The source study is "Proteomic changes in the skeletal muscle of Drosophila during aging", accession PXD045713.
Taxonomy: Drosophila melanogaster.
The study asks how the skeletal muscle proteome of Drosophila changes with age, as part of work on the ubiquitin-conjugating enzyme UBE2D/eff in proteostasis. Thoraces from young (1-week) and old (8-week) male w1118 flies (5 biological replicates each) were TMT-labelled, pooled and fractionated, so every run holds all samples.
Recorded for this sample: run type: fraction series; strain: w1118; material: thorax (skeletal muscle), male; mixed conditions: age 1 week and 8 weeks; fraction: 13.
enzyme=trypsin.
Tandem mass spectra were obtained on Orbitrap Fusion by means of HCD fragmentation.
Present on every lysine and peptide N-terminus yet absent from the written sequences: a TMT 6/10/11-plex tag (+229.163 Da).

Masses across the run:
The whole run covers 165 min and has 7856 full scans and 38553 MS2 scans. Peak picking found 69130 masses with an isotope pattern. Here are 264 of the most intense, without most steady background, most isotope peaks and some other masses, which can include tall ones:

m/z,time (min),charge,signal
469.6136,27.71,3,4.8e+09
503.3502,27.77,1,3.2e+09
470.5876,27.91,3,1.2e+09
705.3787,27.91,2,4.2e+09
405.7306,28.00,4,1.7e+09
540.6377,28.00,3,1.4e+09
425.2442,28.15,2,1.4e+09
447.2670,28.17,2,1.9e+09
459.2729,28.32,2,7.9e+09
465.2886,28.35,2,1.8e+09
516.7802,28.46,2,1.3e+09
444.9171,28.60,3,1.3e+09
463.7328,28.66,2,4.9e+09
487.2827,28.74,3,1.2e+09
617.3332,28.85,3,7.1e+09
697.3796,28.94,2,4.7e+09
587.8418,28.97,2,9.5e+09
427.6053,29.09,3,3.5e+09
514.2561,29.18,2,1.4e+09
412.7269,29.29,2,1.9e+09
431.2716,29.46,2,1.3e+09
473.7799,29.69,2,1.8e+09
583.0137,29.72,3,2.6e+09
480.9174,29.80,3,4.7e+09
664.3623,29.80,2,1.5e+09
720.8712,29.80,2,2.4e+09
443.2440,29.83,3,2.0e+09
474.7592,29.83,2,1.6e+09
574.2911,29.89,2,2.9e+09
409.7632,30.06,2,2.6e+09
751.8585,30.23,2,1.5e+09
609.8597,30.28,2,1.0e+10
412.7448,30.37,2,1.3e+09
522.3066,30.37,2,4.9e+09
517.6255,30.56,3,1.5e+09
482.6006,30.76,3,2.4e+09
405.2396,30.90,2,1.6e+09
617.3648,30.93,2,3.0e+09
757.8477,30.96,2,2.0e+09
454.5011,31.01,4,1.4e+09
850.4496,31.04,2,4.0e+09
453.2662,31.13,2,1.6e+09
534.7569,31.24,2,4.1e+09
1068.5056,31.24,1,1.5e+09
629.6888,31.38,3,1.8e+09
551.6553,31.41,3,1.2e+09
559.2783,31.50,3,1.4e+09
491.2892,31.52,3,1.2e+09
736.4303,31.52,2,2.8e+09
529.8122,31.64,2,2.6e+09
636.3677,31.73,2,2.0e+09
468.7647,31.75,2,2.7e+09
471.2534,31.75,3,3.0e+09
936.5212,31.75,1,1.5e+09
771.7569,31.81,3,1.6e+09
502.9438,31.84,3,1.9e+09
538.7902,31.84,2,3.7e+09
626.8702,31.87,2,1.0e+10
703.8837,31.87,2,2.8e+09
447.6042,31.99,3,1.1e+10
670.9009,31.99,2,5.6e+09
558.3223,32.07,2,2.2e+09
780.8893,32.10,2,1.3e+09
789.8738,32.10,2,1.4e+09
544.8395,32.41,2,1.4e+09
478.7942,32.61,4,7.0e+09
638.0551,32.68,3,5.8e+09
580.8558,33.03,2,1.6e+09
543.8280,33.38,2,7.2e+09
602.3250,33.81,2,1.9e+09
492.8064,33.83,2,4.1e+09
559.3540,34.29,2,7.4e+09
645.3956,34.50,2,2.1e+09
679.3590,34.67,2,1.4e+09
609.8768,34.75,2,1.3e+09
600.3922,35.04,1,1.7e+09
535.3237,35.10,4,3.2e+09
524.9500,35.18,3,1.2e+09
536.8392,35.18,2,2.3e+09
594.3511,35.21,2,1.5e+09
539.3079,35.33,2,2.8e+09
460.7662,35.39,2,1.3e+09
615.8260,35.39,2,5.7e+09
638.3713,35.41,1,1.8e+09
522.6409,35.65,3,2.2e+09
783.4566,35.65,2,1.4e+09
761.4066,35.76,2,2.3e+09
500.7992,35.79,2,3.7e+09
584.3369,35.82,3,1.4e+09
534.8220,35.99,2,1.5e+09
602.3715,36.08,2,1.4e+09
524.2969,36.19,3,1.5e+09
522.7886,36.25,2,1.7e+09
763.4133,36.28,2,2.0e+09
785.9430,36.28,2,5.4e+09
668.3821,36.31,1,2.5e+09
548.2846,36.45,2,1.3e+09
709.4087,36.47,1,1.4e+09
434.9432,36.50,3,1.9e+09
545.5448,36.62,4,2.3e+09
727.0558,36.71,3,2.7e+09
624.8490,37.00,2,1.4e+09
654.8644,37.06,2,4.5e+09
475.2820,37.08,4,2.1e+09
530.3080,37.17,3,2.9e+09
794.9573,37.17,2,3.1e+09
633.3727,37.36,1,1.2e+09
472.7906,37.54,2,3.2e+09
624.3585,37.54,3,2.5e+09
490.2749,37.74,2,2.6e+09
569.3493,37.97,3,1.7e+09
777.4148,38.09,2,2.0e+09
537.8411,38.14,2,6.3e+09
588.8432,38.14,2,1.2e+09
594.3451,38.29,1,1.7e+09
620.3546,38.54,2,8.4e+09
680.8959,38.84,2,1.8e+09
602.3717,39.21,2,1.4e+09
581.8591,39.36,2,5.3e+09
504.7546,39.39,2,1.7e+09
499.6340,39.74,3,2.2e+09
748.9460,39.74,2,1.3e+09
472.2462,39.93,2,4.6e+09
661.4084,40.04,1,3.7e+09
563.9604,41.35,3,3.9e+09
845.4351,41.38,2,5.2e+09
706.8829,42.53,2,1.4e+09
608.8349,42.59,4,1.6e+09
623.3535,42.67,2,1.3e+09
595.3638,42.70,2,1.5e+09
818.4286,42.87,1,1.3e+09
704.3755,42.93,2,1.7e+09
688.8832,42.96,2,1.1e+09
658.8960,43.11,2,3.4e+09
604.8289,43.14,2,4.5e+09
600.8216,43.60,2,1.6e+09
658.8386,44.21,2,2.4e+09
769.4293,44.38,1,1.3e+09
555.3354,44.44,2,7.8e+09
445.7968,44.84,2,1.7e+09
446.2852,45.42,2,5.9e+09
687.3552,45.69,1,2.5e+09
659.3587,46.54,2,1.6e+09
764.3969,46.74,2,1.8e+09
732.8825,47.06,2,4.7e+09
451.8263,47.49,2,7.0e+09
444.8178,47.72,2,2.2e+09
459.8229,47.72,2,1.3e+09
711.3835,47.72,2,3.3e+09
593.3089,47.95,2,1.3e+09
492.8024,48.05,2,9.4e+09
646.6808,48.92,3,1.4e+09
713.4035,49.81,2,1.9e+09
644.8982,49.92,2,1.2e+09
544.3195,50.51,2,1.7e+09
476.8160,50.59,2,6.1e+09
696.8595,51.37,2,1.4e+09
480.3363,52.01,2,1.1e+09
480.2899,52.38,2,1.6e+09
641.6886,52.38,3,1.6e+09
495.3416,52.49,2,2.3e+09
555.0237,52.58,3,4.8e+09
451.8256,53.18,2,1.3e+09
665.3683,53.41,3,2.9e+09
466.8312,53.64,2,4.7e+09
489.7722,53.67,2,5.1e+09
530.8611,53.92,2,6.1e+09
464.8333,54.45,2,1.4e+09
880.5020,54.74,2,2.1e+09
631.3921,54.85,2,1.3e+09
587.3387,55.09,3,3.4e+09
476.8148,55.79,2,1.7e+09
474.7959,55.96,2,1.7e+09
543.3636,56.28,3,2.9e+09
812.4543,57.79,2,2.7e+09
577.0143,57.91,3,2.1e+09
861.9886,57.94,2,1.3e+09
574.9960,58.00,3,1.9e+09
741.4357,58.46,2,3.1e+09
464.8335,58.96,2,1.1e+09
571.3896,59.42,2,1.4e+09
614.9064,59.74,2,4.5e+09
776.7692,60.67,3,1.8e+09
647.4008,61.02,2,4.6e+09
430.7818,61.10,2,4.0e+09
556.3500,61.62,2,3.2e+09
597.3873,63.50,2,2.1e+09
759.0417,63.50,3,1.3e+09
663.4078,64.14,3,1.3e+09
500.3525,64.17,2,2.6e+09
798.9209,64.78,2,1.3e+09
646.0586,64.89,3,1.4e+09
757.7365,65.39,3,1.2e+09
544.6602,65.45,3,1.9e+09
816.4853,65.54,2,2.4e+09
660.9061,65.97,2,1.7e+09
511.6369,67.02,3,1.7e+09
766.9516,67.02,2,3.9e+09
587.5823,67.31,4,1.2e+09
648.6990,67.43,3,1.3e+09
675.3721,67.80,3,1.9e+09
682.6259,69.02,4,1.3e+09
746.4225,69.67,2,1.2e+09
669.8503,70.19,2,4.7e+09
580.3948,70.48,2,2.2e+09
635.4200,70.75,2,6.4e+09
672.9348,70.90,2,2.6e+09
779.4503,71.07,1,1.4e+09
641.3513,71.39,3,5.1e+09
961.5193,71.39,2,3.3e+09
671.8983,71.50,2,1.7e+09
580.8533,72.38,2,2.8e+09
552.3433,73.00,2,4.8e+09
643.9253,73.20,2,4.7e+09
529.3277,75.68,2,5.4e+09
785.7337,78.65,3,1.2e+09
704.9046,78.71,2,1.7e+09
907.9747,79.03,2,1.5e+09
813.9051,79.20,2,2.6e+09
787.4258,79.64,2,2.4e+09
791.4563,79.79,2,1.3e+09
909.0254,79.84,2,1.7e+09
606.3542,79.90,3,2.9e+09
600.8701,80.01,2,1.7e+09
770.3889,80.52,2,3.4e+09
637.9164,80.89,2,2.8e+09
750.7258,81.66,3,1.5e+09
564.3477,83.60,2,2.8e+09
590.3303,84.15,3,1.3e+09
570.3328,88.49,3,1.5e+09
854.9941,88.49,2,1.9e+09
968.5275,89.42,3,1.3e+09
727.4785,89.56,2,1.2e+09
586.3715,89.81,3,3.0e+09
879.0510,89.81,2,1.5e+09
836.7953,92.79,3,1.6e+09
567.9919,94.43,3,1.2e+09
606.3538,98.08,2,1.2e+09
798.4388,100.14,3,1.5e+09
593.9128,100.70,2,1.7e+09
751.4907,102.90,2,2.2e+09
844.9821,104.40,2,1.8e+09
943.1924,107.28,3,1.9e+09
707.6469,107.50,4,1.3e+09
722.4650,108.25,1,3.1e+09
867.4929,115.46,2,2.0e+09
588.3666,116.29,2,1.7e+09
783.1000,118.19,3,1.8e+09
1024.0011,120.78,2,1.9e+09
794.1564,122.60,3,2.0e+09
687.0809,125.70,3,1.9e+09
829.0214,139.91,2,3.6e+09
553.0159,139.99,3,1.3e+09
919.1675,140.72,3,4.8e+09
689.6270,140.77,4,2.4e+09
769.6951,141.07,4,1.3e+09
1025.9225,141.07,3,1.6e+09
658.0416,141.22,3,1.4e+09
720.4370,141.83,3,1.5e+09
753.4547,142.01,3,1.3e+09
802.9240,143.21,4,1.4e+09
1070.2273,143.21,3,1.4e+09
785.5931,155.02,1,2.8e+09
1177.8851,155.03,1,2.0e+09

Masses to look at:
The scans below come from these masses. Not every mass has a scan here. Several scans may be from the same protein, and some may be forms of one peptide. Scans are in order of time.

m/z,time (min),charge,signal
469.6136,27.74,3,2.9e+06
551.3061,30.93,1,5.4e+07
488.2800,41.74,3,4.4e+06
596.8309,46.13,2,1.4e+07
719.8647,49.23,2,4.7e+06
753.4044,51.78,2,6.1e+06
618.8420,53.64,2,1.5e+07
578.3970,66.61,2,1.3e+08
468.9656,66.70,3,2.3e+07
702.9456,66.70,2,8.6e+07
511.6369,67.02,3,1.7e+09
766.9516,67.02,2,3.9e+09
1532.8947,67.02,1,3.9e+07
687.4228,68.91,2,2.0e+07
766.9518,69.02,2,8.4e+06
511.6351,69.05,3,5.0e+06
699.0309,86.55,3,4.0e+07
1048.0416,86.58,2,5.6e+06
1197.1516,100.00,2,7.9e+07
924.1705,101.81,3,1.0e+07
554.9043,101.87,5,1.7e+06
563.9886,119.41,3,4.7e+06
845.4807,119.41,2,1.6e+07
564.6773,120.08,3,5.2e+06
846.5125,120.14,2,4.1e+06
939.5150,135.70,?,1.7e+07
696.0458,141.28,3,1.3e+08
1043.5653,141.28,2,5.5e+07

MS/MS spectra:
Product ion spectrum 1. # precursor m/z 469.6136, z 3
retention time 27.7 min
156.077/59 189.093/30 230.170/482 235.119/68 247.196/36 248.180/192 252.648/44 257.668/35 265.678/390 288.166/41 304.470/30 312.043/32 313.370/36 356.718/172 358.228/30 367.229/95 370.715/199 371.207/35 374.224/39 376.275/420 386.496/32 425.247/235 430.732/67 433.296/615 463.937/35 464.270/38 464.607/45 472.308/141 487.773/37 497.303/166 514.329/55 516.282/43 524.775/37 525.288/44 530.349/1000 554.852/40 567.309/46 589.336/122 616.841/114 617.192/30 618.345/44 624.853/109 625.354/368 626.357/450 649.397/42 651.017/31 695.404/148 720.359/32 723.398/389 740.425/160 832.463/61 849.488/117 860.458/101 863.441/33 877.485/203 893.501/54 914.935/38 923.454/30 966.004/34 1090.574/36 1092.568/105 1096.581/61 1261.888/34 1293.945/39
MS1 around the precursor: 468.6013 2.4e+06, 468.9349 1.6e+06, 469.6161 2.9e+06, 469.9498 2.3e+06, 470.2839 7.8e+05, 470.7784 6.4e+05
Fragment assignments: 530.349 -> y3, 433.296 -> y2, 230.170 -> whole tag, 376.275 -> y1, 265.678 -> y3++, 723.398 -> b4-NH3, 877.485 -> b5, 370.715 -> b4++, 497.303 -> b2-NH3, 740.425 -> b4, 849.488 -> a5, 860.458 -> b5-NH3, 235.119 -> int HP, 430.732 -> b5-NH3++, 514.329 -> b2, 893.501 -> y6, 464.607 -> prec-NH3+++ 2nd isotope, 516.282 -> b7++, 649.397 -> y4-H2O, 464.270 -> prec-NH3+++ isotope, 487.773 -> b6++, 257.668 -> b2++, 463.937 -> prec-NH3+++, 358.228 -> b1
Matches:
1) QRPEHPGK - 99%
From: ATP synthase subunit b, mitochondrial (ATPsynB, Q94516)

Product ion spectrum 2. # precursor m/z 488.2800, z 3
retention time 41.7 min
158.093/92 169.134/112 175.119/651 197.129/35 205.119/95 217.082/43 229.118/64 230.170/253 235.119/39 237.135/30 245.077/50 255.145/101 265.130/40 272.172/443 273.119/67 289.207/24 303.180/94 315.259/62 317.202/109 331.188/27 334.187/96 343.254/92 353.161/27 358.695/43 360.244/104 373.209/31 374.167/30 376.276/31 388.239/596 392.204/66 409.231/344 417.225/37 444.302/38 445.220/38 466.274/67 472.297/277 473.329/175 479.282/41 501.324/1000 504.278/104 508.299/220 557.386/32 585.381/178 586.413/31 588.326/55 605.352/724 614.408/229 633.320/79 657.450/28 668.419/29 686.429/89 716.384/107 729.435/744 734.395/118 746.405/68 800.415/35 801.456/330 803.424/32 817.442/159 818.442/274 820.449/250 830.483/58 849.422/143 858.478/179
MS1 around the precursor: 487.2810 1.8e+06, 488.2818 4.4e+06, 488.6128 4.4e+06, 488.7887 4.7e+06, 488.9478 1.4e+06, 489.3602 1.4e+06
Fragment assignments: 501.324 -> b3, 729.435 -> b5, 605.352 -> y5, 175.119 -> y1, 388.239 -> b2, 272.172 -> y2, 409.231 -> y3, 230.170 -> whole tag, 614.408 -> b4, 508.299 -> y4, 858.478 -> b6, 473.329 -> a3, 849.422 -> y7, 734.395 -> y6, 169.134 -> int PV-CO, 317.202 -> b1, 716.384 -> y6-H2O, 360.244 -> a2, 255.145 -> y2-NH3, 334.187 -> int PVH, 205.119 -> y3++, 303.180 -> y5++, 158.093 -> y1-NH3, 392.204 -> y3-NH3, 229.118 -> int LD, 830.483 -> a6, 588.326 -> y5-NH3, 245.077 -> int DE, 217.082 -> int DE-CO, 358.695 -> y6-H2O++, 235.119 -> int HP, 197.129 -> int PV, 586.413 -> a4, 237.135 -> int VH, 289.207 -> a1
Matches:
1) SALLDEPVHPR - 99%
From: Alpha-1,3/1,6-mannosyltransferase ALG2 (Alg2, Q95SA2)

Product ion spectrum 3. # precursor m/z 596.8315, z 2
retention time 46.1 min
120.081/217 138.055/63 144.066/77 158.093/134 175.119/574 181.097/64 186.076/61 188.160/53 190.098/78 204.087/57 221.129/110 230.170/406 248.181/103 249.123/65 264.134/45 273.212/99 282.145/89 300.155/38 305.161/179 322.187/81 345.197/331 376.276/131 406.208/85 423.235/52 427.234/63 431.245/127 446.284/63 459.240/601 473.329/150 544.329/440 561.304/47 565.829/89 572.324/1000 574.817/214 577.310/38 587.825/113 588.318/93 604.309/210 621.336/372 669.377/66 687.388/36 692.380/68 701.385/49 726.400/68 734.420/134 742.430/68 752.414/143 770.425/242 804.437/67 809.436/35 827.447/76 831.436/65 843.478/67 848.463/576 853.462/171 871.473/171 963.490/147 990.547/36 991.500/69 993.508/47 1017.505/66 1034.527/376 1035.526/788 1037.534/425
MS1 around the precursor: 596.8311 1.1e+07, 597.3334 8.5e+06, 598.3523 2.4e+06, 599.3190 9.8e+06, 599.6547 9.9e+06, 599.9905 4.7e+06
Fragment assignments: 572.324 -> b3, 459.240 -> b2, 848.463 -> y7, 175.119 -> y1, 544.329 -> a3, 230.170 -> whole tag, 621.336 -> y5, 345.197 -> b1, 770.425 -> b5, 120.081 -> immonium F, 604.309 -> y5-NH3, 305.161 -> y2-NH3, 871.473 -> b6, 853.462 -> b6-H2O, 752.414 -> b5-H2O, 158.093 -> y1-NH3, 734.420 -> y6, 431.245 -> a2, 587.825 -> prec-H2O++, 221.129 -> int TF-CO, 588.318 -> prec-NH3++, 282.145 -> int PTT-H2O, 406.208 -> y3-NH3, 322.187 -> y2, 742.430 -> a5, 843.478 -> a6, 669.377 -> b4, 831.436 -> y7-NH3, 249.123 -> int TF, 423.235 -> y3, 300.155 -> int PTT
Matches:
1) DNLPTTFR - 99%
From: tRNA (cytosine(34)-C(5))-methyltransferase (Nsun2, Q9W4M9)

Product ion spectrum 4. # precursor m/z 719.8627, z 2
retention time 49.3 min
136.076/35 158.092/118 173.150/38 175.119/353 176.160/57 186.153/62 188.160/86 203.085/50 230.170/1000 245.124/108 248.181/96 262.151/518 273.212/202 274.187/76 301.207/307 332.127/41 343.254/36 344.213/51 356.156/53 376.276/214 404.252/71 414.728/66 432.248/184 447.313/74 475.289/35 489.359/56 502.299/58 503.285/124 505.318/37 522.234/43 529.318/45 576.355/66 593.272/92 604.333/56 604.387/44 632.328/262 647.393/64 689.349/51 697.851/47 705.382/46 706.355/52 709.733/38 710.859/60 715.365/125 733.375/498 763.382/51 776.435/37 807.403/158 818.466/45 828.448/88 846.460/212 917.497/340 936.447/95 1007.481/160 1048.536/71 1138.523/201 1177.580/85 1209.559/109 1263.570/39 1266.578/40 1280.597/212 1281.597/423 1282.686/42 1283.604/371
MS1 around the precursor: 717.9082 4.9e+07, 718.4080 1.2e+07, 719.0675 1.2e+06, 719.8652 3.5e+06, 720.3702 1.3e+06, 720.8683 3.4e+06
Fragment assignments: 230.170 -> whole tag, 262.151 -> y2, 733.375 -> b5, 175.119 -> y1, 917.497 -> b7, 301.207 -> b1, 632.328 -> b4, 846.460 -> b6, 273.212 -> a1, 1138.523 -> y10, 432.248 -> b2, 1007.481 -> y9, 807.403 -> y7, 715.365 -> b5-H2O, 503.285 -> b3, 158.092 -> y1-NH3, 245.124 -> y2-NH3, 936.447 -> y8, 593.272 -> y5, 828.448 -> b6-H2O, 1177.580 -> b9, 1048.536 -> b8, 404.252 -> a2, 710.859 -> prec-H2O++, 604.333 -> a4, 706.355 -> y6, 203.085 -> int MA, 705.382 -> a5, 818.466 -> a6, 522.234 -> y4, 332.127 -> int MAE, 475.289 -> a3
Matches:
1) AMAETIAMESR - 99%
From: 3-dehydrosphinganine reductase (Kdsr, Q9VBU5)

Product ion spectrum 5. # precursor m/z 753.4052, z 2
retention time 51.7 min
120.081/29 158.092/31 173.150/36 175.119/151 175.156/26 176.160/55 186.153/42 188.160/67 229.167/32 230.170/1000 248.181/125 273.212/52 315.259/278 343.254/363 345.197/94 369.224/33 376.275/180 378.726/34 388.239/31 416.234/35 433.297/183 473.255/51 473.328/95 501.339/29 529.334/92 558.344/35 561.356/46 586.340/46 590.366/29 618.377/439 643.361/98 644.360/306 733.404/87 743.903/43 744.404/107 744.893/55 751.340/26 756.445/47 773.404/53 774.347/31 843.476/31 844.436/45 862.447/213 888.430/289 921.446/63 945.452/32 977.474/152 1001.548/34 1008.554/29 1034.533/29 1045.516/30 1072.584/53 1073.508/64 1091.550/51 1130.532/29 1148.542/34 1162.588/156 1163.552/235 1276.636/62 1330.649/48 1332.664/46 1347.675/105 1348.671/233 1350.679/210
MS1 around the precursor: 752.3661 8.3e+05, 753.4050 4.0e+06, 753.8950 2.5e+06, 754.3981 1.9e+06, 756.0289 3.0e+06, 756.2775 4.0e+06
Fragment assignments: 230.170 -> whole tag, 618.377 -> y4, 343.254 -> b1, 644.360 -> b3, 888.430 -> b5, 315.259 -> a1, 1163.552 -> y8, 862.447 -> y6, 433.297 -> y2, 376.275 -> y1, 977.474 -> y7, 744.404 -> prec-H2O++, 529.334 -> b2, 733.404 -> y5, 1073.508 -> b7, 744.893 -> prec-NH3++, 773.404 -> b4, 561.356 -> y3, 844.436 -> y6-H2O, 945.452 -> b6, 1045.516 -> a7, 1130.532 -> b8, 501.339 -> a2
Matches:
1) IWDEDGQGK - 99%
From: Nucleoporin seh1 (Nup44A, Q7K2X8)
Likely interfering peptide: DAGLGLSSAAMER [z=2] - 175.119 -> y1, 416.234 -> b2, 473.255 -> b3, 586.340 -> b4, 643.361 -> b5, 751.340 -> y7, 756.445 -> b6, 843.476 -> b7, 921.446 -> y9, 1001.548 -> b9, 1034.533 -> y10, 1072.584 -> b10, 1091.550 -> y11, 1162.588 -> y12, 1332.664 -> b12

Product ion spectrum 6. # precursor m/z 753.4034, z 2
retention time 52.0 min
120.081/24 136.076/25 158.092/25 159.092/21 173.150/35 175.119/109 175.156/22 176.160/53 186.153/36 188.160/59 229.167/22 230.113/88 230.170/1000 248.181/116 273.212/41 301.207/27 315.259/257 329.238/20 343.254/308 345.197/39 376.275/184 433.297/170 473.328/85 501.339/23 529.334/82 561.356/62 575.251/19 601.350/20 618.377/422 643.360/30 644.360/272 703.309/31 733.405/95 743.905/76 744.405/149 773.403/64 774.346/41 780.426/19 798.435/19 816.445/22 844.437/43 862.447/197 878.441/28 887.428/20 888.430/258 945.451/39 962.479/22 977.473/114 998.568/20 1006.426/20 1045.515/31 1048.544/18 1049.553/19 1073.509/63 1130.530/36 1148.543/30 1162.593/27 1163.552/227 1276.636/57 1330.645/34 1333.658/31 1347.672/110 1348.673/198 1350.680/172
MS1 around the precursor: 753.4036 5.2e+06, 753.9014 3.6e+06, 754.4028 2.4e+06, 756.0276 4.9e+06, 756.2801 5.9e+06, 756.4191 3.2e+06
Same precursor as scan 5 and at about the same time. Shared peaks include that scan's y1, y2, y3, y4, y5, y6, y7 and y8.
Fragment assignments: 230.170 -> whole tag, 618.377 -> y4, 343.254 -> b1, 644.360 -> b3, 888.430 -> b5, 315.259 -> a1, 1163.552 -> y8, 862.447 -> y6, 376.275 -> y1, 433.297 -> y2, 744.405 -> prec-H2O++, 977.473 -> y7, 733.405 -> y5, 529.334 -> b2, 773.403 -> b4, 1073.509 -> b7, 561.356 -> y3, 844.437 -> y6-H2O, 945.451 -> b6, 1130.530 -> b8, 1045.515 -> a7, 501.339 -> a2, 159.092 -> immonium W, 601.350 -> y4-NH3
Matches:
1) IWDEDGQGK - 99%
From: Nucleoporin seh1 (Nup44A, Q7K2X8)

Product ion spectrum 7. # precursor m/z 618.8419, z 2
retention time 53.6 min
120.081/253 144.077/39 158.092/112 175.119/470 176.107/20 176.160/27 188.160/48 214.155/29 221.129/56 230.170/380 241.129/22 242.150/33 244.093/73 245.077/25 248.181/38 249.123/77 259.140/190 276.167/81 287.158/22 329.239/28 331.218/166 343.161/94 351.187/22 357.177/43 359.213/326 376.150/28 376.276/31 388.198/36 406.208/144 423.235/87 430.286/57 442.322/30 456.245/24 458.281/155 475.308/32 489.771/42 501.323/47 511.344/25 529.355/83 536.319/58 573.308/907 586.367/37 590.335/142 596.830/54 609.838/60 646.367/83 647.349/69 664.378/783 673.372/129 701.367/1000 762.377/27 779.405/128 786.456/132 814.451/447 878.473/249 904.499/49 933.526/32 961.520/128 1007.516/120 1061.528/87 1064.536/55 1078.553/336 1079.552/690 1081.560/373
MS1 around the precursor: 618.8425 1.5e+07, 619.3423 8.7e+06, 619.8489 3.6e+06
Fragment assignments: 701.367 -> b4, 573.308 -> b3, 664.378 -> y5, 175.119 -> y1, 814.451 -> b5, 230.170 -> whole tag, 359.213 -> b1, 120.081 -> immonium F, 878.473 -> y7, 259.140 -> y2-NH3, 331.218 -> a1, 458.281 -> b2, 406.208 -> y3-NH3, 786.456 -> a5, 673.372 -> a4, 961.520 -> b6, 779.405 -> y6, 158.092 -> y1-NH3, 343.161 -> int VDQ, 423.235 -> y3, 646.367 -> y5-H2O, 276.167 -> y2, 249.123 -> int FT, 244.093 -> int DQ, 647.349 -> y5-NH3, 609.838 -> prec-H2O++, 536.319 -> y4, 430.286 -> a2, 221.129 -> int FT-CO, 357.177 -> int DQI, 242.150 -> int QI, 933.526 -> a6, 214.155 -> int QI-CO, 762.377 -> y6-NH3, 456.245 -> int VDQI
Matches:
1) EVDQIFTR - 99%
From: tRNA (cytosine(34)-C(5))-methyltransferase (Nsun2, Q9W4M9)

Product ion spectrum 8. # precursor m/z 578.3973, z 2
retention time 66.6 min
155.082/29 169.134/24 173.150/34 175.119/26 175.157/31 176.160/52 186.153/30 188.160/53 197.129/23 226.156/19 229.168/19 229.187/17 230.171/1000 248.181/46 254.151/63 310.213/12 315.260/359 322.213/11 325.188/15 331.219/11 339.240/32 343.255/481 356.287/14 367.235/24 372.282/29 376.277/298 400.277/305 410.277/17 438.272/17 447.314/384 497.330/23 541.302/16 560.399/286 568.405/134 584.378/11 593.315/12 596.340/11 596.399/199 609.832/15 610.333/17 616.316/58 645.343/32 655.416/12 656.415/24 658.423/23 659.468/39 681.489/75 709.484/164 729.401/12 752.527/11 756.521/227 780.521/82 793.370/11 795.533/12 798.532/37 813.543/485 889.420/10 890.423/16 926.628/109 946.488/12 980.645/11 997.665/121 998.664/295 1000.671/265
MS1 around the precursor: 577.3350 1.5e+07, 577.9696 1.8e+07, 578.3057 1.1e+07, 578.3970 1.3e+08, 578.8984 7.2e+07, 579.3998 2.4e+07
Fragment assignments: 230.171 -> whole tag, 813.543 -> y6, 343.255 -> b1, 447.314 -> y2, 315.260 -> a1, 400.277 -> b2, 376.277 -> y1, 560.399 -> y3, 756.521 -> y5, 596.399 -> b4, 709.484 -> b5, 568.405 -> a4, 780.521 -> b6, 681.489 -> a5, 254.151 -> int GPV, 659.468 -> y4, 155.082 -> int GP, 372.282 -> a2, 169.134 -> int PV-CO, 367.235 -> int GPVI, 497.330 -> b3, 197.129 -> int PV, 310.213 -> int PVI, 752.527 -> a6
Matches:
1) LGPVIAK - 99%
From: ATP synthase subunit b, mitochondrial (ATPsynB, Q94516)

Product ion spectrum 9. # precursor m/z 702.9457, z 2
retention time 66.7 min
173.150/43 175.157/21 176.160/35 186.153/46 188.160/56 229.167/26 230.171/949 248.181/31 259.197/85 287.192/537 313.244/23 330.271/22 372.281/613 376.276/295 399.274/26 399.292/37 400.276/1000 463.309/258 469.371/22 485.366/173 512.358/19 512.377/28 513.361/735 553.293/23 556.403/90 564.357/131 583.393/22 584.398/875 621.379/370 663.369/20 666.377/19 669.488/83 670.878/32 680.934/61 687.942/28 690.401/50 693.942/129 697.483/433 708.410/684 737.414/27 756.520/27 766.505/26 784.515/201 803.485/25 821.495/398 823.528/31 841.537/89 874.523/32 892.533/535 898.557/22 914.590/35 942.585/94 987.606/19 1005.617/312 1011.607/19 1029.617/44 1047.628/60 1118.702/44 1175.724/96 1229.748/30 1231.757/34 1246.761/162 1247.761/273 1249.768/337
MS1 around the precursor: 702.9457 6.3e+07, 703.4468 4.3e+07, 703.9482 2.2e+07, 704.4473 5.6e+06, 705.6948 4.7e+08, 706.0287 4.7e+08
Fragment assignments: 400.276 -> b2, 230.171 -> whole tag, 584.398 -> b4, 513.361 -> b3, 708.410 -> y5, 372.281 -> a2, 287.192 -> b1, 892.533 -> y7, 697.483 -> b5, 821.495 -> y6, 621.379 -> y4, 1005.617 -> y8, 376.276 -> y1, 463.309 -> y2, 784.515 -> b6, 485.366 -> a3, 564.357 -> y3, 693.942 -> prec-H2O++, 942.585 -> b8, 556.403 -> a4, 841.537 -> b7, 259.197 -> a1, 669.488 -> a5, 690.401 -> y5-H2O, 1118.702 -> y9, 1029.617 -> b9, 914.590 -> a8, 874.523 -> y7-H2O, 823.528 -> b7-H2O, 756.520 -> a6, 766.505 -> b6-H2O, 803.485 -> y6-H2O, 987.606 -> y8-H2O, 1011.607 -> b9-H2O
Matches:
1) GIIALSGTSK - 99%
From: Luciferin 4-monooxygenase (Dmel\CG6178, Q9VCC6)

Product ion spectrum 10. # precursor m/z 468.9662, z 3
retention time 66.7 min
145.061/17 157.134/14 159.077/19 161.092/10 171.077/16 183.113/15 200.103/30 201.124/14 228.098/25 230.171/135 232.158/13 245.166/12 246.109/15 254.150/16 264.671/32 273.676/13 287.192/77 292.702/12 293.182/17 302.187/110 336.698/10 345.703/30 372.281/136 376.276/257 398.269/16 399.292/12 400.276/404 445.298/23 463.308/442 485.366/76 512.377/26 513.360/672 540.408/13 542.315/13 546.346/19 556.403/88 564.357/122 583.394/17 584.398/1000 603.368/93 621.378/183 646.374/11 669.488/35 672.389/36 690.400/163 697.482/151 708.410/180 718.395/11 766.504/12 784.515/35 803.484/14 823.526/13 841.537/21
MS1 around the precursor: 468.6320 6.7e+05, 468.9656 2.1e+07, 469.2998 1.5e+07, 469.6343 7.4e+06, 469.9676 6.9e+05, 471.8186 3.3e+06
Same neutral mass as scan 9, in a different charge state and at about the same time. Recurring here: scan 9's b5, b6, b7, y1, y2, y3, y4 and y5.
Fragment assignments: 584.398 -> b4, 513.360 -> b3, 463.308 -> y2, 400.276 -> b2, 376.276 -> y1, 621.378 -> y4, 708.410 -> y5, 690.400 -> y5-H2O, 697.482 -> b5, 372.281 -> a2, 230.171 -> whole tag, 564.357 -> y3, 302.187 -> y4-H2O++, 603.368 -> y4-H2O, 556.403 -> a4, 287.192 -> b1, 485.366 -> a3, 784.515 -> b6, 669.488 -> a5, 345.703 -> y5-H2O++, 228.098 -> int SGT-H2O, 445.298 -> y2-H2O, 841.537 -> b7, 546.346 -> y3-H2O, 159.077 -> int GT, 145.061 -> int SG, 183.113 -> int LS-H2O, 246.109 -> int SGT, 803.484 -> y6-H2O, 201.124 -> int LS, 273.676 -> y3-H2O++, 232.158 -> y2++, 823.526 -> b7-H2O, 766.504 -> b6-H2O
Matches:
1) GIIALSGTSK - 99%
From: Luciferin 4-monooxygenase (Dmel\CG6178, Q9VCC6)

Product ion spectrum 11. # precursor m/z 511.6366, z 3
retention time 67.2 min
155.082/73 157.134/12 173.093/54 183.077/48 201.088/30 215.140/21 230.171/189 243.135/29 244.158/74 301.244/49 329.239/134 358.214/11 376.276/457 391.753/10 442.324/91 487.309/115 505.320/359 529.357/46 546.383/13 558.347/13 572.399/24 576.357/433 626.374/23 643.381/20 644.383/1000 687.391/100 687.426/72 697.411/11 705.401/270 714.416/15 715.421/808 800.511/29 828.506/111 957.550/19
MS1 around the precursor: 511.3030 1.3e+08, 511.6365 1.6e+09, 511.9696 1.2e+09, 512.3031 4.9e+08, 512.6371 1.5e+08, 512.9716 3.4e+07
Fragment assignments: 644.383 -> b4, 715.421 -> b5, 376.276 -> y1, 576.357 -> y3, 505.320 -> y2, 705.401 -> y4, 230.171 -> whole tag, 329.239 -> b1, 487.309 -> y2-H2O, 828.506 -> b6, 687.391 -> y4-H2O, 442.324 -> b2, 244.158 -> y2-H2O++, 687.426 -> a5, 173.093 -> int EA-CO, 301.244 -> a1, 183.077 -> int EA-H2O, 529.357 -> b3, 201.088 -> int EA, 243.135 -> int IE, 800.511 -> a6, 626.374 -> b4-H2O, 215.140 -> int IE-CO, 957.550 -> b7, 558.347 -> y3-H2O, 697.411 -> b5-H2O
Matches:
1) VLSDAIEAEK - 99%
From: ATP synthase subunit b, mitochondrial (ATPsynB, Q94516)

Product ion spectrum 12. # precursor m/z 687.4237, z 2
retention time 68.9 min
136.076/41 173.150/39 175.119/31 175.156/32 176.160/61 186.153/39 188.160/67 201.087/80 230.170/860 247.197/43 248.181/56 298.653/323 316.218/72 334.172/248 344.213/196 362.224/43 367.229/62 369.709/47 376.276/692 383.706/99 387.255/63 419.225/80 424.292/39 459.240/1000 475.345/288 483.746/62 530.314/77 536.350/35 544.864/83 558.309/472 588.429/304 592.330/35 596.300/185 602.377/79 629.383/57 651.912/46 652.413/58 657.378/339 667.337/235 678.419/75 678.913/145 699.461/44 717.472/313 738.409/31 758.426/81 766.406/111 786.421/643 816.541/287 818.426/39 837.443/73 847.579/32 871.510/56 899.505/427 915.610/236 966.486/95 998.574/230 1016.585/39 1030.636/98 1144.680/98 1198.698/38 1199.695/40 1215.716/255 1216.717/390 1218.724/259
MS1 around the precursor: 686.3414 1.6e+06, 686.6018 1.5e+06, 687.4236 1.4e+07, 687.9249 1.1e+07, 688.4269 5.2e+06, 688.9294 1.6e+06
Fragment assignments: 459.240 -> b2, 230.170 -> whole tag, 376.276 -> y1, 786.421 -> b5, 558.309 -> b3, 899.505 -> b6, 657.378 -> b4, 717.472 -> y4, 588.429 -> y3, 475.345 -> y2, 816.541 -> y5, 915.610 -> y6, 998.574 -> b7, 344.213 -> b1, 678.913 -> prec-NH3++, 1030.636 -> y7, 758.426 -> a5, 530.314 -> a3, 678.419 -> prec-H2O++, 316.218 -> a1, 629.383 -> a4, 871.510 -> a6, 699.461 -> y4-H2O
Matches:
1) NDVVELVK - 99%
From: tRNA (cytosine(34)-C(5))-methyltransferase (Nsun2, Q9W4M9)

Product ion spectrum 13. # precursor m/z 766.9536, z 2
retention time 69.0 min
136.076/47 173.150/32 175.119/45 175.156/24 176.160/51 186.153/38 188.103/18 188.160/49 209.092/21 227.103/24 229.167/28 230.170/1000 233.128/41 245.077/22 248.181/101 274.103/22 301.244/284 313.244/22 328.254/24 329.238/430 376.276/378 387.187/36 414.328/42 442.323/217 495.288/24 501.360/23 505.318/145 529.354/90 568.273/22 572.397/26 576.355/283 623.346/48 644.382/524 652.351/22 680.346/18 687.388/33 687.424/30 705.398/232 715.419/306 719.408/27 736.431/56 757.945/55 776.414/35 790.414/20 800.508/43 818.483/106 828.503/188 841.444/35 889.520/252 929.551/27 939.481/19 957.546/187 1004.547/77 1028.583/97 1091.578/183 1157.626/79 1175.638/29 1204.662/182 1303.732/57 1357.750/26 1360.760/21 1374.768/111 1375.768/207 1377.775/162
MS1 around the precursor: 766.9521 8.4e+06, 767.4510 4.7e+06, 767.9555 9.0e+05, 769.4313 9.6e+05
Same neutral mass as scan 11, at another charge, but 2 min later. Shared peaks include scan 11's b4, b5, b6, b7, y1, y2, y3 and y4.
Fragment assignments: 230.170 -> whole tag, 644.382 -> b4, 329.238 -> b1, 376.276 -> y1, 715.419 -> b5, 301.244 -> a1, 576.355 -> y3, 889.520 -> y6, 705.398 -> y4, 442.323 -> b2, 828.503 -> b6, 957.546 -> b7, 1091.578 -> y8, 1204.662 -> y9, 505.318 -> y2, 818.483 -> y5, 1028.583 -> b8, 529.354 -> b3, 1157.626 -> b9, 1004.547 -> y7, 757.945 -> prec-H2O++, 800.508 -> a6, 414.328 -> a2, 387.187 -> int LSDA, 687.388 -> y4-H2O, 687.424 -> a5, 929.551 -> a7, 501.360 -> a3, 274.103 -> int SDA
Matches:
1) VLSDAIEAEK - 99%
From: ATP synthase subunit b, mitochondrial (ATPsynB, Q94516)

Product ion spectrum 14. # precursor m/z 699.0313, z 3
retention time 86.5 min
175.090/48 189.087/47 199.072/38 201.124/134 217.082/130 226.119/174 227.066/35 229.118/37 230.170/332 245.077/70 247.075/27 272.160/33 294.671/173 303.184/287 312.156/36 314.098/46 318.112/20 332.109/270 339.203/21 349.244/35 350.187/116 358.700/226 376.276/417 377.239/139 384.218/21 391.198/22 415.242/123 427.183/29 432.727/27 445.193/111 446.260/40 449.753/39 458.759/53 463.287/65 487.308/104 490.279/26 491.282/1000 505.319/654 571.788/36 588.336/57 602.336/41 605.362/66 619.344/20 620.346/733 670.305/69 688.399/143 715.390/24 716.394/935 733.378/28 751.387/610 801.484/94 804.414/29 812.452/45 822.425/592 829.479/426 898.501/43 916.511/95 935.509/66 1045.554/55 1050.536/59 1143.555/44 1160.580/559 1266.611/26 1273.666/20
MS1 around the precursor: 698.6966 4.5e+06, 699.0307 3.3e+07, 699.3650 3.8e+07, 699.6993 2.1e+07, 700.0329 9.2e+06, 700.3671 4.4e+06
Fragment assignments: 491.282 -> b2, 716.394 -> b4, 620.346 -> y3, 505.319 -> y2, 751.387 -> y4, 822.425 -> y5, 1160.580 -> b8, 829.479 -> b5, 376.276 -> y1, 230.170 -> whole tag, 332.109 -> int SED, 226.119 -> int PQ, 688.399 -> a4, 377.239 -> b1, 201.124 -> int LS, 217.082 -> int SE, 445.193 -> int LSED, 487.308 -> y2-H2O, 916.511 -> b6, 801.484 -> a5, 245.077 -> int ED, 670.305 -> int PQLSED, 935.509 -> y6, 463.287 -> a2, 1050.536 -> y7, 588.336 -> b3, 1045.554 -> b7, 189.087 -> int SE-CO, 314.098 -> int SED-H2O, 812.452 -> b5-NH3, 1143.555 -> b8-NH3, 898.501 -> b6-H2O, 602.336 -> y3-H2O, 199.072 -> int SE-H2O, 229.118 -> int DI, 227.066 -> int ED-H2O, 349.244 -> a1, 804.414 -> y5-H2O, 733.378 -> y4-H2O, 247.075 -> int MD, 1266.611 -> y9, 339.203 -> int PQL, 1273.666 -> b9, 318.112 -> int AMD
Matches:
1) FNPQLSEDIAMDEK - 99%
From: phospholipase A2 (CG6718, Q29R25)

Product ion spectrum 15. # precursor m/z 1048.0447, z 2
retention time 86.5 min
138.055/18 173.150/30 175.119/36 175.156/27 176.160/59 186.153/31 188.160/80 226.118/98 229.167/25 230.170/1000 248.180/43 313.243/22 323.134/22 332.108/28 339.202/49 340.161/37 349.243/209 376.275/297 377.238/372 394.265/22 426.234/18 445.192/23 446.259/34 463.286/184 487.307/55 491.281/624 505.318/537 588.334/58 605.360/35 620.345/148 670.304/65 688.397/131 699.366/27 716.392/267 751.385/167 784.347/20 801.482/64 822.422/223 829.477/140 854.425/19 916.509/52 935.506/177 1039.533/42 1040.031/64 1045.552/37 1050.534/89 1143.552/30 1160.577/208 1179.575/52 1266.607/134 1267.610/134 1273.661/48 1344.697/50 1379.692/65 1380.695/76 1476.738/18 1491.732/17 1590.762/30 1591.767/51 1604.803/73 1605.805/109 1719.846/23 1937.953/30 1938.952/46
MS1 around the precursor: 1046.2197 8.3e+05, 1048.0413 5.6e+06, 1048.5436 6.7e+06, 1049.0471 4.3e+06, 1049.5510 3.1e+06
The same neutral mass as scan 14, at another charge and at about the same time. The peaks in common include that scan's y1, y2, y3, y4, y5, y6, y7 and y9.
Fragment assignments: 230.170 -> whole tag, 491.281 -> b2, 505.318 -> y2, 377.238 -> b1, 376.275 -> y1, 716.392 -> b4, 822.422 -> y5, 349.243 -> a1, 1160.577 -> b8, 463.286 -> a2, 935.506 -> y6, 751.385 -> y4, 620.345 -> y3, 829.477 -> b5, 1267.610 -> y9 isotope, 1266.607 -> y9, 688.397 -> a4, 1605.805 -> y12 isotope, 226.118 -> int PQ, 1050.534 -> y7, 1380.695 -> y10 isotope, 1604.803 -> y12, 670.304 -> int PQLSED, 1379.692 -> y10, 801.482 -> a5, 1040.031 -> prec-NH3++ isotope, 588.334 -> b3, 487.307 -> y2-H2O, 1179.575 -> y8, 916.509 -> b6, 1591.767 -> b12 isotope, 1344.697 -> b10, 339.202 -> int PQL, 1273.661 -> b9, 1039.533 -> prec-NH3++, 1045.552 -> b7, 340.161 -> int NPQ, 1590.762 -> b12, 1143.552 -> b8-NH3, 332.108 -> int SED, 699.366 -> b4-NH3, 445.192 -> int LSED, 426.234 -> int PQLS
Matches:
1) FNPQLSEDIAMDEK - 99%
From: phospholipase A2 (CG6718, Q29R25)

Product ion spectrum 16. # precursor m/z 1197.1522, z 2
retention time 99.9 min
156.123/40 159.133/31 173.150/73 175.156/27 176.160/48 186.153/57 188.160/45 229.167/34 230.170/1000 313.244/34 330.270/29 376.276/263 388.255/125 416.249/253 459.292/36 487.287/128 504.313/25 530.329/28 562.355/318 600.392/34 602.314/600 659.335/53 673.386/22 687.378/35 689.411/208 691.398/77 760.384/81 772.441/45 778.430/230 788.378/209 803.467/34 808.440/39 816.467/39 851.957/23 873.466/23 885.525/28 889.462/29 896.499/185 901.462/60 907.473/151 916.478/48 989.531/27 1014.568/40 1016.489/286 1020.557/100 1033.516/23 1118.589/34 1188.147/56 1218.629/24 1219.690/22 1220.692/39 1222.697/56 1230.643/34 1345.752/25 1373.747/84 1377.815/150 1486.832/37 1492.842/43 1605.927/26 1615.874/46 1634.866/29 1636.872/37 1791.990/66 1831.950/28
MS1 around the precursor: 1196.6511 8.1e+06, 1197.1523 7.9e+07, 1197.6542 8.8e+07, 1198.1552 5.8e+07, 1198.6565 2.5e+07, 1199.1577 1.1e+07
Fragment assignments: 230.170 -> whole tag, 602.314 -> b3, 562.355 -> y2, 1016.489 -> b7, 376.276 -> y1, 416.249 -> b1, 778.430 -> y4, 788.378 -> b5, 689.411 -> y7++, 896.499 -> y11++, 907.473 -> y5, 1377.815 -> y7, 487.287 -> b2, 388.255 -> a1, 1020.557 -> y6, 1373.747 -> b8, 760.384 -> a5, 691.398 -> y3, 1791.990 -> y11, 901.462 -> b6, 1188.147 -> prec-H2O++, 659.335 -> b4, 916.478 -> b12++, 1615.874 -> b10, 1492.842 -> y8, 808.440 -> b10++, 1486.832 -> b9, 459.292 -> a2, 687.378 -> b8++, 600.392 -> int KIE, 803.467 -> y9++, 889.462 -> y5-H2O, 1831.950 -> b12, 989.531 -> y13++, 1605.927 -> y9, 1345.752 -> a8, 873.466 -> a6, 851.957 -> b11++, 673.386 -> y3-H2O
Matches:
1) WADGEIDKIESEWK - 99%
From: ATP synthase subunit b, mitochondrial (ATPsynB, Q94516)

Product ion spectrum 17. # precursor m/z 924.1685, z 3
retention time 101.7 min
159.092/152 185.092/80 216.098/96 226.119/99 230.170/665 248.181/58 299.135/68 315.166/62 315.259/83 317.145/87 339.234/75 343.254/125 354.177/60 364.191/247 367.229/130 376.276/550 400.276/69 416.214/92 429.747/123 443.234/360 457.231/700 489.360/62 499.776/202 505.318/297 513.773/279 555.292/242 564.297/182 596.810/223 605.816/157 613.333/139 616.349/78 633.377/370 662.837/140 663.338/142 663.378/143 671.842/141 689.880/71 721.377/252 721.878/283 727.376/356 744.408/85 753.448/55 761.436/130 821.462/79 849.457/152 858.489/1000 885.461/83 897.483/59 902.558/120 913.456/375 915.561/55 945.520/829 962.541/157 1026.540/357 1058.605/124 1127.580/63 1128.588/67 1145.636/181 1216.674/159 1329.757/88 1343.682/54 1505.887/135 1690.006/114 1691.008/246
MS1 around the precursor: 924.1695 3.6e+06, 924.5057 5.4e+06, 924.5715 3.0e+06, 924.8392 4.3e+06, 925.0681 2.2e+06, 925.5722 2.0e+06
Fragment assignments: 858.489 -> y5, 945.520 -> y6, 457.231 -> b5++, 230.170 -> whole tag, 376.276 -> y1, 913.456 -> b5, 633.377 -> y3, 1026.540 -> b6, 727.376 -> b4, 505.318 -> y2, 721.878 -> b10++ isotope, 513.773 -> b6++, 721.377 -> b10++, 364.191 -> b4++, 555.292 -> b7-H2O++, 564.297 -> b7++, 1145.636 -> y8, 1216.674 -> y9, 605.816 -> b8-H2O++, 962.541 -> b6-CH4SO, 159.092 -> immonium W, 849.457 -> b5-CH4SO, 663.378 -> b4-CH4SO, 663.338 -> b9-H2O++ isotope, 671.842 -> b9++, 662.837 -> b9-H2O++, 613.333 -> b3, 367.229 -> b1, 761.436 -> y4, 1058.605 -> y7, 429.747 -> y5++, 226.119 -> int PQ, 216.098 -> int TN, 416.214 -> int TTNV, 1329.757 -> y10, 317.145 -> int TTN, 744.408 -> y4-NH3, 885.461 -> a5, 185.092 -> int SP, 616.349 -> y3-NH3, 339.234 -> a1, 299.135 -> int TTN-H2O, 1128.588 -> b7 isotope, 1127.580 -> b7, 315.166 -> int TNV, 354.177 -> int PQQ
Matches:
1) HM[Oxidation]VNWITTNVLASISPQQEK - 99%
From: ATP synthase subunit b, mitochondrial (ATPsynB, Q94516)

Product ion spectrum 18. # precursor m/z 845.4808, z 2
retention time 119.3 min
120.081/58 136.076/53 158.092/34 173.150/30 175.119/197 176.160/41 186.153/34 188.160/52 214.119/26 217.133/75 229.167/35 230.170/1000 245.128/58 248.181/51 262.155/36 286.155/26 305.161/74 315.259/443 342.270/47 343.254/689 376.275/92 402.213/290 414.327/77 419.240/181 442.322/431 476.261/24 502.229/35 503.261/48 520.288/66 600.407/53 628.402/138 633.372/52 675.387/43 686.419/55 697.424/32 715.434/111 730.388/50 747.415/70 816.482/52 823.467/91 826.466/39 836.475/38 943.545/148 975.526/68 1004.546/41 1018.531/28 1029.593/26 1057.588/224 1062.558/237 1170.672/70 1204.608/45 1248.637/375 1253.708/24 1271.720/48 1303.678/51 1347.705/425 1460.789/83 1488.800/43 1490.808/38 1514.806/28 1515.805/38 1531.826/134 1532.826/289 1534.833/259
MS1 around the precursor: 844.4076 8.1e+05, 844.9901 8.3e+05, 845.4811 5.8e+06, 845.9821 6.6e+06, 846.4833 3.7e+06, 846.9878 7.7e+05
Fragment assignments: 230.170 -> whole tag, 343.254 -> b1, 315.259 -> a1, 442.322 -> b2, 1347.705 -> y11, 1248.637 -> y10, 402.213 -> y3-NH3, 1062.558 -> y9, 1057.588 -> b7, 175.119 -> y1, 419.240 -> y3, 943.545 -> b6, 628.402 -> b3, 715.434 -> b4, 414.327 -> a2, 217.133 -> int PF-CO, 305.161 -> y2-NH3, 747.415 -> y6, 1170.672 -> b8, 975.526 -> y8, 520.288 -> y4, 120.081 -> immonium F, 245.128 -> int PF, 600.407 -> a3, 633.372 -> y5, 730.388 -> y6-NH3, 503.261 -> y4-NH3, 1271.720 -> b9, 826.466 -> b5-H2O, 836.475 -> prec-H2O++, 502.229 -> int VWSE, 158.092 -> y1-NH3, 697.424 -> b4-H2O, 286.155 -> int VW, 1029.593 -> a7, 214.119 -> int VN, 1253.708 -> b9-H2O
Matches:
1) IVWSEVNLTPFR - 99%
From: RNA helicase (DmRH5, Q8MZI3)

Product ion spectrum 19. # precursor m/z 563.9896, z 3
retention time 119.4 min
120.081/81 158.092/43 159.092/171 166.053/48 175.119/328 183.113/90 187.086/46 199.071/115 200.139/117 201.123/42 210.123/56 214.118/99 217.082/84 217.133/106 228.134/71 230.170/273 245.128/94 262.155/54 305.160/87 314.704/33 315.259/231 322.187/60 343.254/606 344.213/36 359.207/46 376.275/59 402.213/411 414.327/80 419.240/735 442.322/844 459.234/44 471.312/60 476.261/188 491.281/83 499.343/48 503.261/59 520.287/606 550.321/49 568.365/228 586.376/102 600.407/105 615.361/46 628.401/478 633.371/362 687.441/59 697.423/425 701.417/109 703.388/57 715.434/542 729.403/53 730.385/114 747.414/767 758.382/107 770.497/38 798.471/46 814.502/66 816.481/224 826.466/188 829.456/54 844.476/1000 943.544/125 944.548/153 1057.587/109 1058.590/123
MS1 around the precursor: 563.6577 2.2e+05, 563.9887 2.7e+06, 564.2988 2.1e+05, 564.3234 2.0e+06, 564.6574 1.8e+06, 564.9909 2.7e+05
The same neutral mass as scan 18, at another charge and at about the same time. Recurring here: scan 18's b4, b6, b7, y1, y3, y4, y5 and y6.
Fragment assignments: 844.476 -> b5, 442.322 -> b2, 747.414 -> y6, 419.240 -> y3, 343.254 -> b1, 520.287 -> y4, 715.434 -> b4, 628.401 -> b3, 697.423 -> b4-H2O, 402.213 -> y3-NH3, 633.371 -> y5, 175.119 -> y1, 230.170 -> whole tag, 315.259 -> a1, 816.481 -> a5, 826.466 -> b5-H2O, 159.092 -> immonium W, 943.544 -> b6, 1058.590 -> b7 isotope, 200.139 -> int NL-CO, 199.071 -> int SE-H2O, 730.385 -> y6-NH3, 1057.587 -> b7, 217.133 -> int PF-CO, 600.407 -> a3, 214.118 -> int VN, 245.128 -> int PF, 305.160 -> y2-NH3, 217.082 -> int SE, 120.081 -> immonium F, 414.327 -> a2, 228.134 -> int NL, 322.187 -> y2, 503.261 -> y4-NH3, 687.441 -> a4, 210.123 -> y3++, 829.456 -> y7-NH3, 729.403 -> y6-H2O, 615.361 -> y5-H2O, 158.092 -> y1-NH3
Matches:
1) IVWSEVNLTPFR - 99%
From: RNA helicase (DmRH5, Q8MZI3)

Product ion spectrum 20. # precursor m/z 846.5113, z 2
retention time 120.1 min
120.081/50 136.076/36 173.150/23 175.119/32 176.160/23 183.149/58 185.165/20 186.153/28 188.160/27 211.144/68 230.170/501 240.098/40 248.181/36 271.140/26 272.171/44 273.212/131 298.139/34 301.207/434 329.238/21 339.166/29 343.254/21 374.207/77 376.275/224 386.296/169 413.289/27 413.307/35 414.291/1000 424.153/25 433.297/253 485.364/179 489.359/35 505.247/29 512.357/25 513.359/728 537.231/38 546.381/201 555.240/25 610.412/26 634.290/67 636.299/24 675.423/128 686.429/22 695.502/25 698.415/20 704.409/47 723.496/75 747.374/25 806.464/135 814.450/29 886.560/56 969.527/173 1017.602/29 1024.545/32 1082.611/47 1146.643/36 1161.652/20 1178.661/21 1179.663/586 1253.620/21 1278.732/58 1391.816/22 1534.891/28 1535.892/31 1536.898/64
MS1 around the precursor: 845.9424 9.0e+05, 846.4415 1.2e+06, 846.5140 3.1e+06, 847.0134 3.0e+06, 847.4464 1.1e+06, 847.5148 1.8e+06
Fragment assignments: 414.291 -> b2, 513.359 -> b3, 1179.663 -> y8, 230.170 -> whole tag, 301.207 -> b1, 433.297 -> y2, 376.275 -> y1, 546.381 -> y3, 485.364 -> a3, 969.527 -> y6, 386.296 -> a2, 806.464 -> y5, 273.212 -> a1, 675.423 -> y4, 374.207 -> int PIY, 723.496 -> b5, 211.144 -> int PI, 634.290 -> int PIYME, 183.149 -> int PI-CO, 1278.732 -> y9, 886.560 -> b6, 1082.611 -> y7, 136.076 -> immonium Y, 1146.643 -> b8, 1017.602 -> b7, 505.247 -> int PIYM, 610.412 -> b4, 747.374 -> int PIYMEL, 695.502 -> a5, 424.153 -> int YME, 1391.816 -> y10, 1161.652 -> y8-H2O
Matches:
1) ALVPIYMELGK - 99%
From: GH09761p (Dmel\CG11892, Q7K025)

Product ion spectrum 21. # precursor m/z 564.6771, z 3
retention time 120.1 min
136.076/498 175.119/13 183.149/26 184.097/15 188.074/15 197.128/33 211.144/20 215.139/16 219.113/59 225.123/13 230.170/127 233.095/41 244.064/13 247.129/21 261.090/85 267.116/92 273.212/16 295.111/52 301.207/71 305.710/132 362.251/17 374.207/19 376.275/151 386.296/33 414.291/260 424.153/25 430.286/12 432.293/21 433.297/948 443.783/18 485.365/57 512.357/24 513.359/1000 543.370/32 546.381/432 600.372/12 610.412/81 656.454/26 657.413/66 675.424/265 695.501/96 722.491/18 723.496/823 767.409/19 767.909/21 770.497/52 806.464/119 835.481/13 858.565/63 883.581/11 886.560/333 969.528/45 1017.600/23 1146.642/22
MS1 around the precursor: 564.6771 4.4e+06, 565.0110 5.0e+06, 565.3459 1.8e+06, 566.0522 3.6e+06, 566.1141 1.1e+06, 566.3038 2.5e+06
Same neutral mass as scan 20, at another charge and at about the same time. Shared peaks include that scan's b7, b8, y1, y2, y3, y4, y5 and y6.
Fragment assignments: 513.359 -> b3, 433.297 -> y2, 723.496 -> b5, 136.076 -> immonium Y, 546.381 -> y3, 886.560 -> b6, 675.424 -> y4, 414.291 -> b2, 376.275 -> y1, 230.170 -> whole tag, 806.464 -> y5, 695.501 -> a5, 267.116 -> int YM-CO, 261.090 -> int ME, 610.412 -> b4, 301.207 -> b1, 657.413 -> y4-H2O, 858.565 -> a6, 485.365 -> a3, 295.111 -> int YM, 969.528 -> y6, 233.095 -> int ME-CO, 197.128 -> int VP, 386.296 -> a2, 183.149 -> int PI-CO, 424.153 -> int YME, 1017.600 -> b7, 1146.642 -> b8, 211.144 -> int PI, 374.207 -> int PIY, 273.212 -> a1
Matches:
1) ALVPIYMELGK - 99%
From: GH09761p (Dmel\CG11892, Q7K025)

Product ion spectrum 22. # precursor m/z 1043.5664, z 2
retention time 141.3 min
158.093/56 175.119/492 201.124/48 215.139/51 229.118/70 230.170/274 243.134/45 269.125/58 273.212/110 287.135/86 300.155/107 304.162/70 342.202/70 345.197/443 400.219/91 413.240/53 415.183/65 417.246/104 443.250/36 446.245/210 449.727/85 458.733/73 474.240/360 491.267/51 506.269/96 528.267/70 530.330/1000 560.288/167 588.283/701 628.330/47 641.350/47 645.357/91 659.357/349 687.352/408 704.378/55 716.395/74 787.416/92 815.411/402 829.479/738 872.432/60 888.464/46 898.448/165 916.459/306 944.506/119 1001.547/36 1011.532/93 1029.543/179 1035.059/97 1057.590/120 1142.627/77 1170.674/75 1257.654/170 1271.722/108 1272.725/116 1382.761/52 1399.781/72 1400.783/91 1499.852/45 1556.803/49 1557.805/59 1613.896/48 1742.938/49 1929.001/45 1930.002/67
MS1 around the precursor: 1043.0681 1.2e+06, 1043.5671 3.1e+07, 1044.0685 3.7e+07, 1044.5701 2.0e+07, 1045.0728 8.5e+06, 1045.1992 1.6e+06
Fragment assignments: 530.330 -> y4, 829.479 -> y7, 588.283 -> b3, 175.119 -> y1, 345.197 -> b1, 687.352 -> b4, 815.411 -> b5, 474.240 -> b2, 659.357 -> a4, 916.459 -> b6, 230.170 -> whole tag, 446.245 -> a2, 1029.543 -> b7, 1257.654 -> b9, 560.288 -> a3, 898.448 -> b6-H2O, 1057.590 -> y9, 944.506 -> y8, 1272.725 -> y11 isotope, 1271.722 -> y11, 300.155 -> int DLA, 417.246 -> y3, 1035.059 -> prec-NH3++, 1011.532 -> b7-H2O, 787.416 -> a5, 1400.783 -> y12 isotope, 400.219 -> y3-NH3, 645.357 -> y5, 287.135 -> y2-NH3, 1142.627 -> b8, 1170.674 -> y10, 716.395 -> y6, 1399.781 -> y12, 304.162 -> y2, 229.118 -> int ID, 342.202 -> int IID, 415.183 -> int DLAD, 1557.805 -> b12 isotope, 158.093 -> y1-NH3, 413.240 -> int IDLA, 1382.761 -> y12-NH3, 215.139 -> int TI, 1556.803 -> b12, 201.124 -> int ID-CO, 628.330 -> y5-NH3, 888.464 -> a6, 243.134 -> int LE, 443.250 -> int TIID, 1001.547 -> a7
Matches:
1) DENVQTIIDLADILER - 99%
From: Eukaryotic translation initiation factor 3 subunit K (eIF3k, Q9W2D9)

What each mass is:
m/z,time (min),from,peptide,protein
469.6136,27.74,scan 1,QRPEHPGK,ATPsynB
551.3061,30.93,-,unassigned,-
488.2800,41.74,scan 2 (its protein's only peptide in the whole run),SALLDEPVHPR,Alg2 (rests on one peptide)
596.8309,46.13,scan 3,DNLPTTFR,Nsun2
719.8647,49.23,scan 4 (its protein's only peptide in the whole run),AMAETIAMESR,Kdsr (rests on one peptide)
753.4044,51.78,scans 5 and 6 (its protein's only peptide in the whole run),IWDEDGQGK,Nup44A (rests on one peptide)
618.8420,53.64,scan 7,EVDQIFTR,Nsun2
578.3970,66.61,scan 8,LGPVIAK,ATPsynB
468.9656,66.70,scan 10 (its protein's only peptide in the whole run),GIIALSGTSK,Luciferin 4-monooxygenase (Q9VCC6) (rests on one peptide)
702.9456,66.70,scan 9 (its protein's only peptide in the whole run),GIIALSGTSK,Luciferin 4-monooxygenase (Q9VCC6) (rests on one peptide)
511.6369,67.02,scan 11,VLSDAIEAEK,ATPsynB
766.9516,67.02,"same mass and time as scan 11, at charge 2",VLSDAIEAEK,ATPsynB
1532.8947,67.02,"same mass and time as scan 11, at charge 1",VLSDAIEAEK,ATPsynB
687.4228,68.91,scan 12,NDVVELVK,Nsun2
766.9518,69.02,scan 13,VLSDAIEAEK,ATPsynB
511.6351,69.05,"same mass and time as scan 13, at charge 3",VLSDAIEAEK,ATPsynB
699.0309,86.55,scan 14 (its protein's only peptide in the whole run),FNPQLSEDIAMDEK,phospholipase A2 (Q29R25) (rests on one peptide)
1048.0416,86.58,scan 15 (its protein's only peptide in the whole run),FNPQLSEDIAMDEK,phospholipase A2 (Q29R25) (rests on one peptide)
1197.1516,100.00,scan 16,WADGEIDKIESEWK,ATPsynB
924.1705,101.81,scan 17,HM[Oxidation]VNWITTNVLASISPQQEK,ATPsynB
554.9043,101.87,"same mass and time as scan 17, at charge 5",HM[Oxidation]VNWITTNVLASISPQQEK,ATPsynB
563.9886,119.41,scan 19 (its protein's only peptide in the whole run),IVWSEVNLTPFR,DmRH5 (rests on one peptide)
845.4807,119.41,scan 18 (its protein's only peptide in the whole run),IVWSEVNLTPFR,DmRH5 (rests on one peptide)
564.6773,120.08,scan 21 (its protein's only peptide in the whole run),ALVPIYMELGK,GH09761p (Q7K025) (rests on one peptide)
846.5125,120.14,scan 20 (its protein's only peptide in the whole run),ALVPIYMELGK,GH09761p (Q7K025) (rests on one peptide)
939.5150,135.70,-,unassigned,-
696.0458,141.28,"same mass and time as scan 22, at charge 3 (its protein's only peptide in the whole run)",DENVQTIIDLADILER,eIF3k (rests on one peptide)
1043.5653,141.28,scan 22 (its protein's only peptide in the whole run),DENVQTIIDLADILER,eIF3k (rests on one peptide)

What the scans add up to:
- Scans 1, 8, 11, 13, 16 and 17: 5 peptides of ATP synthase subunit b, mitochondrial (ATPsynB, Q94516). These scans cover residues 36-43, 106-126, 135-144 and 204-223 of its 243 residues.
- Scans 3, 7 and 12: 3 peptides of tRNA (cytosine(34)-C(5))-methyltransferase (Nsun2, Q9W4M9). These scans cover residues 67-74, 372-379 and 440-447 of its 746 residues.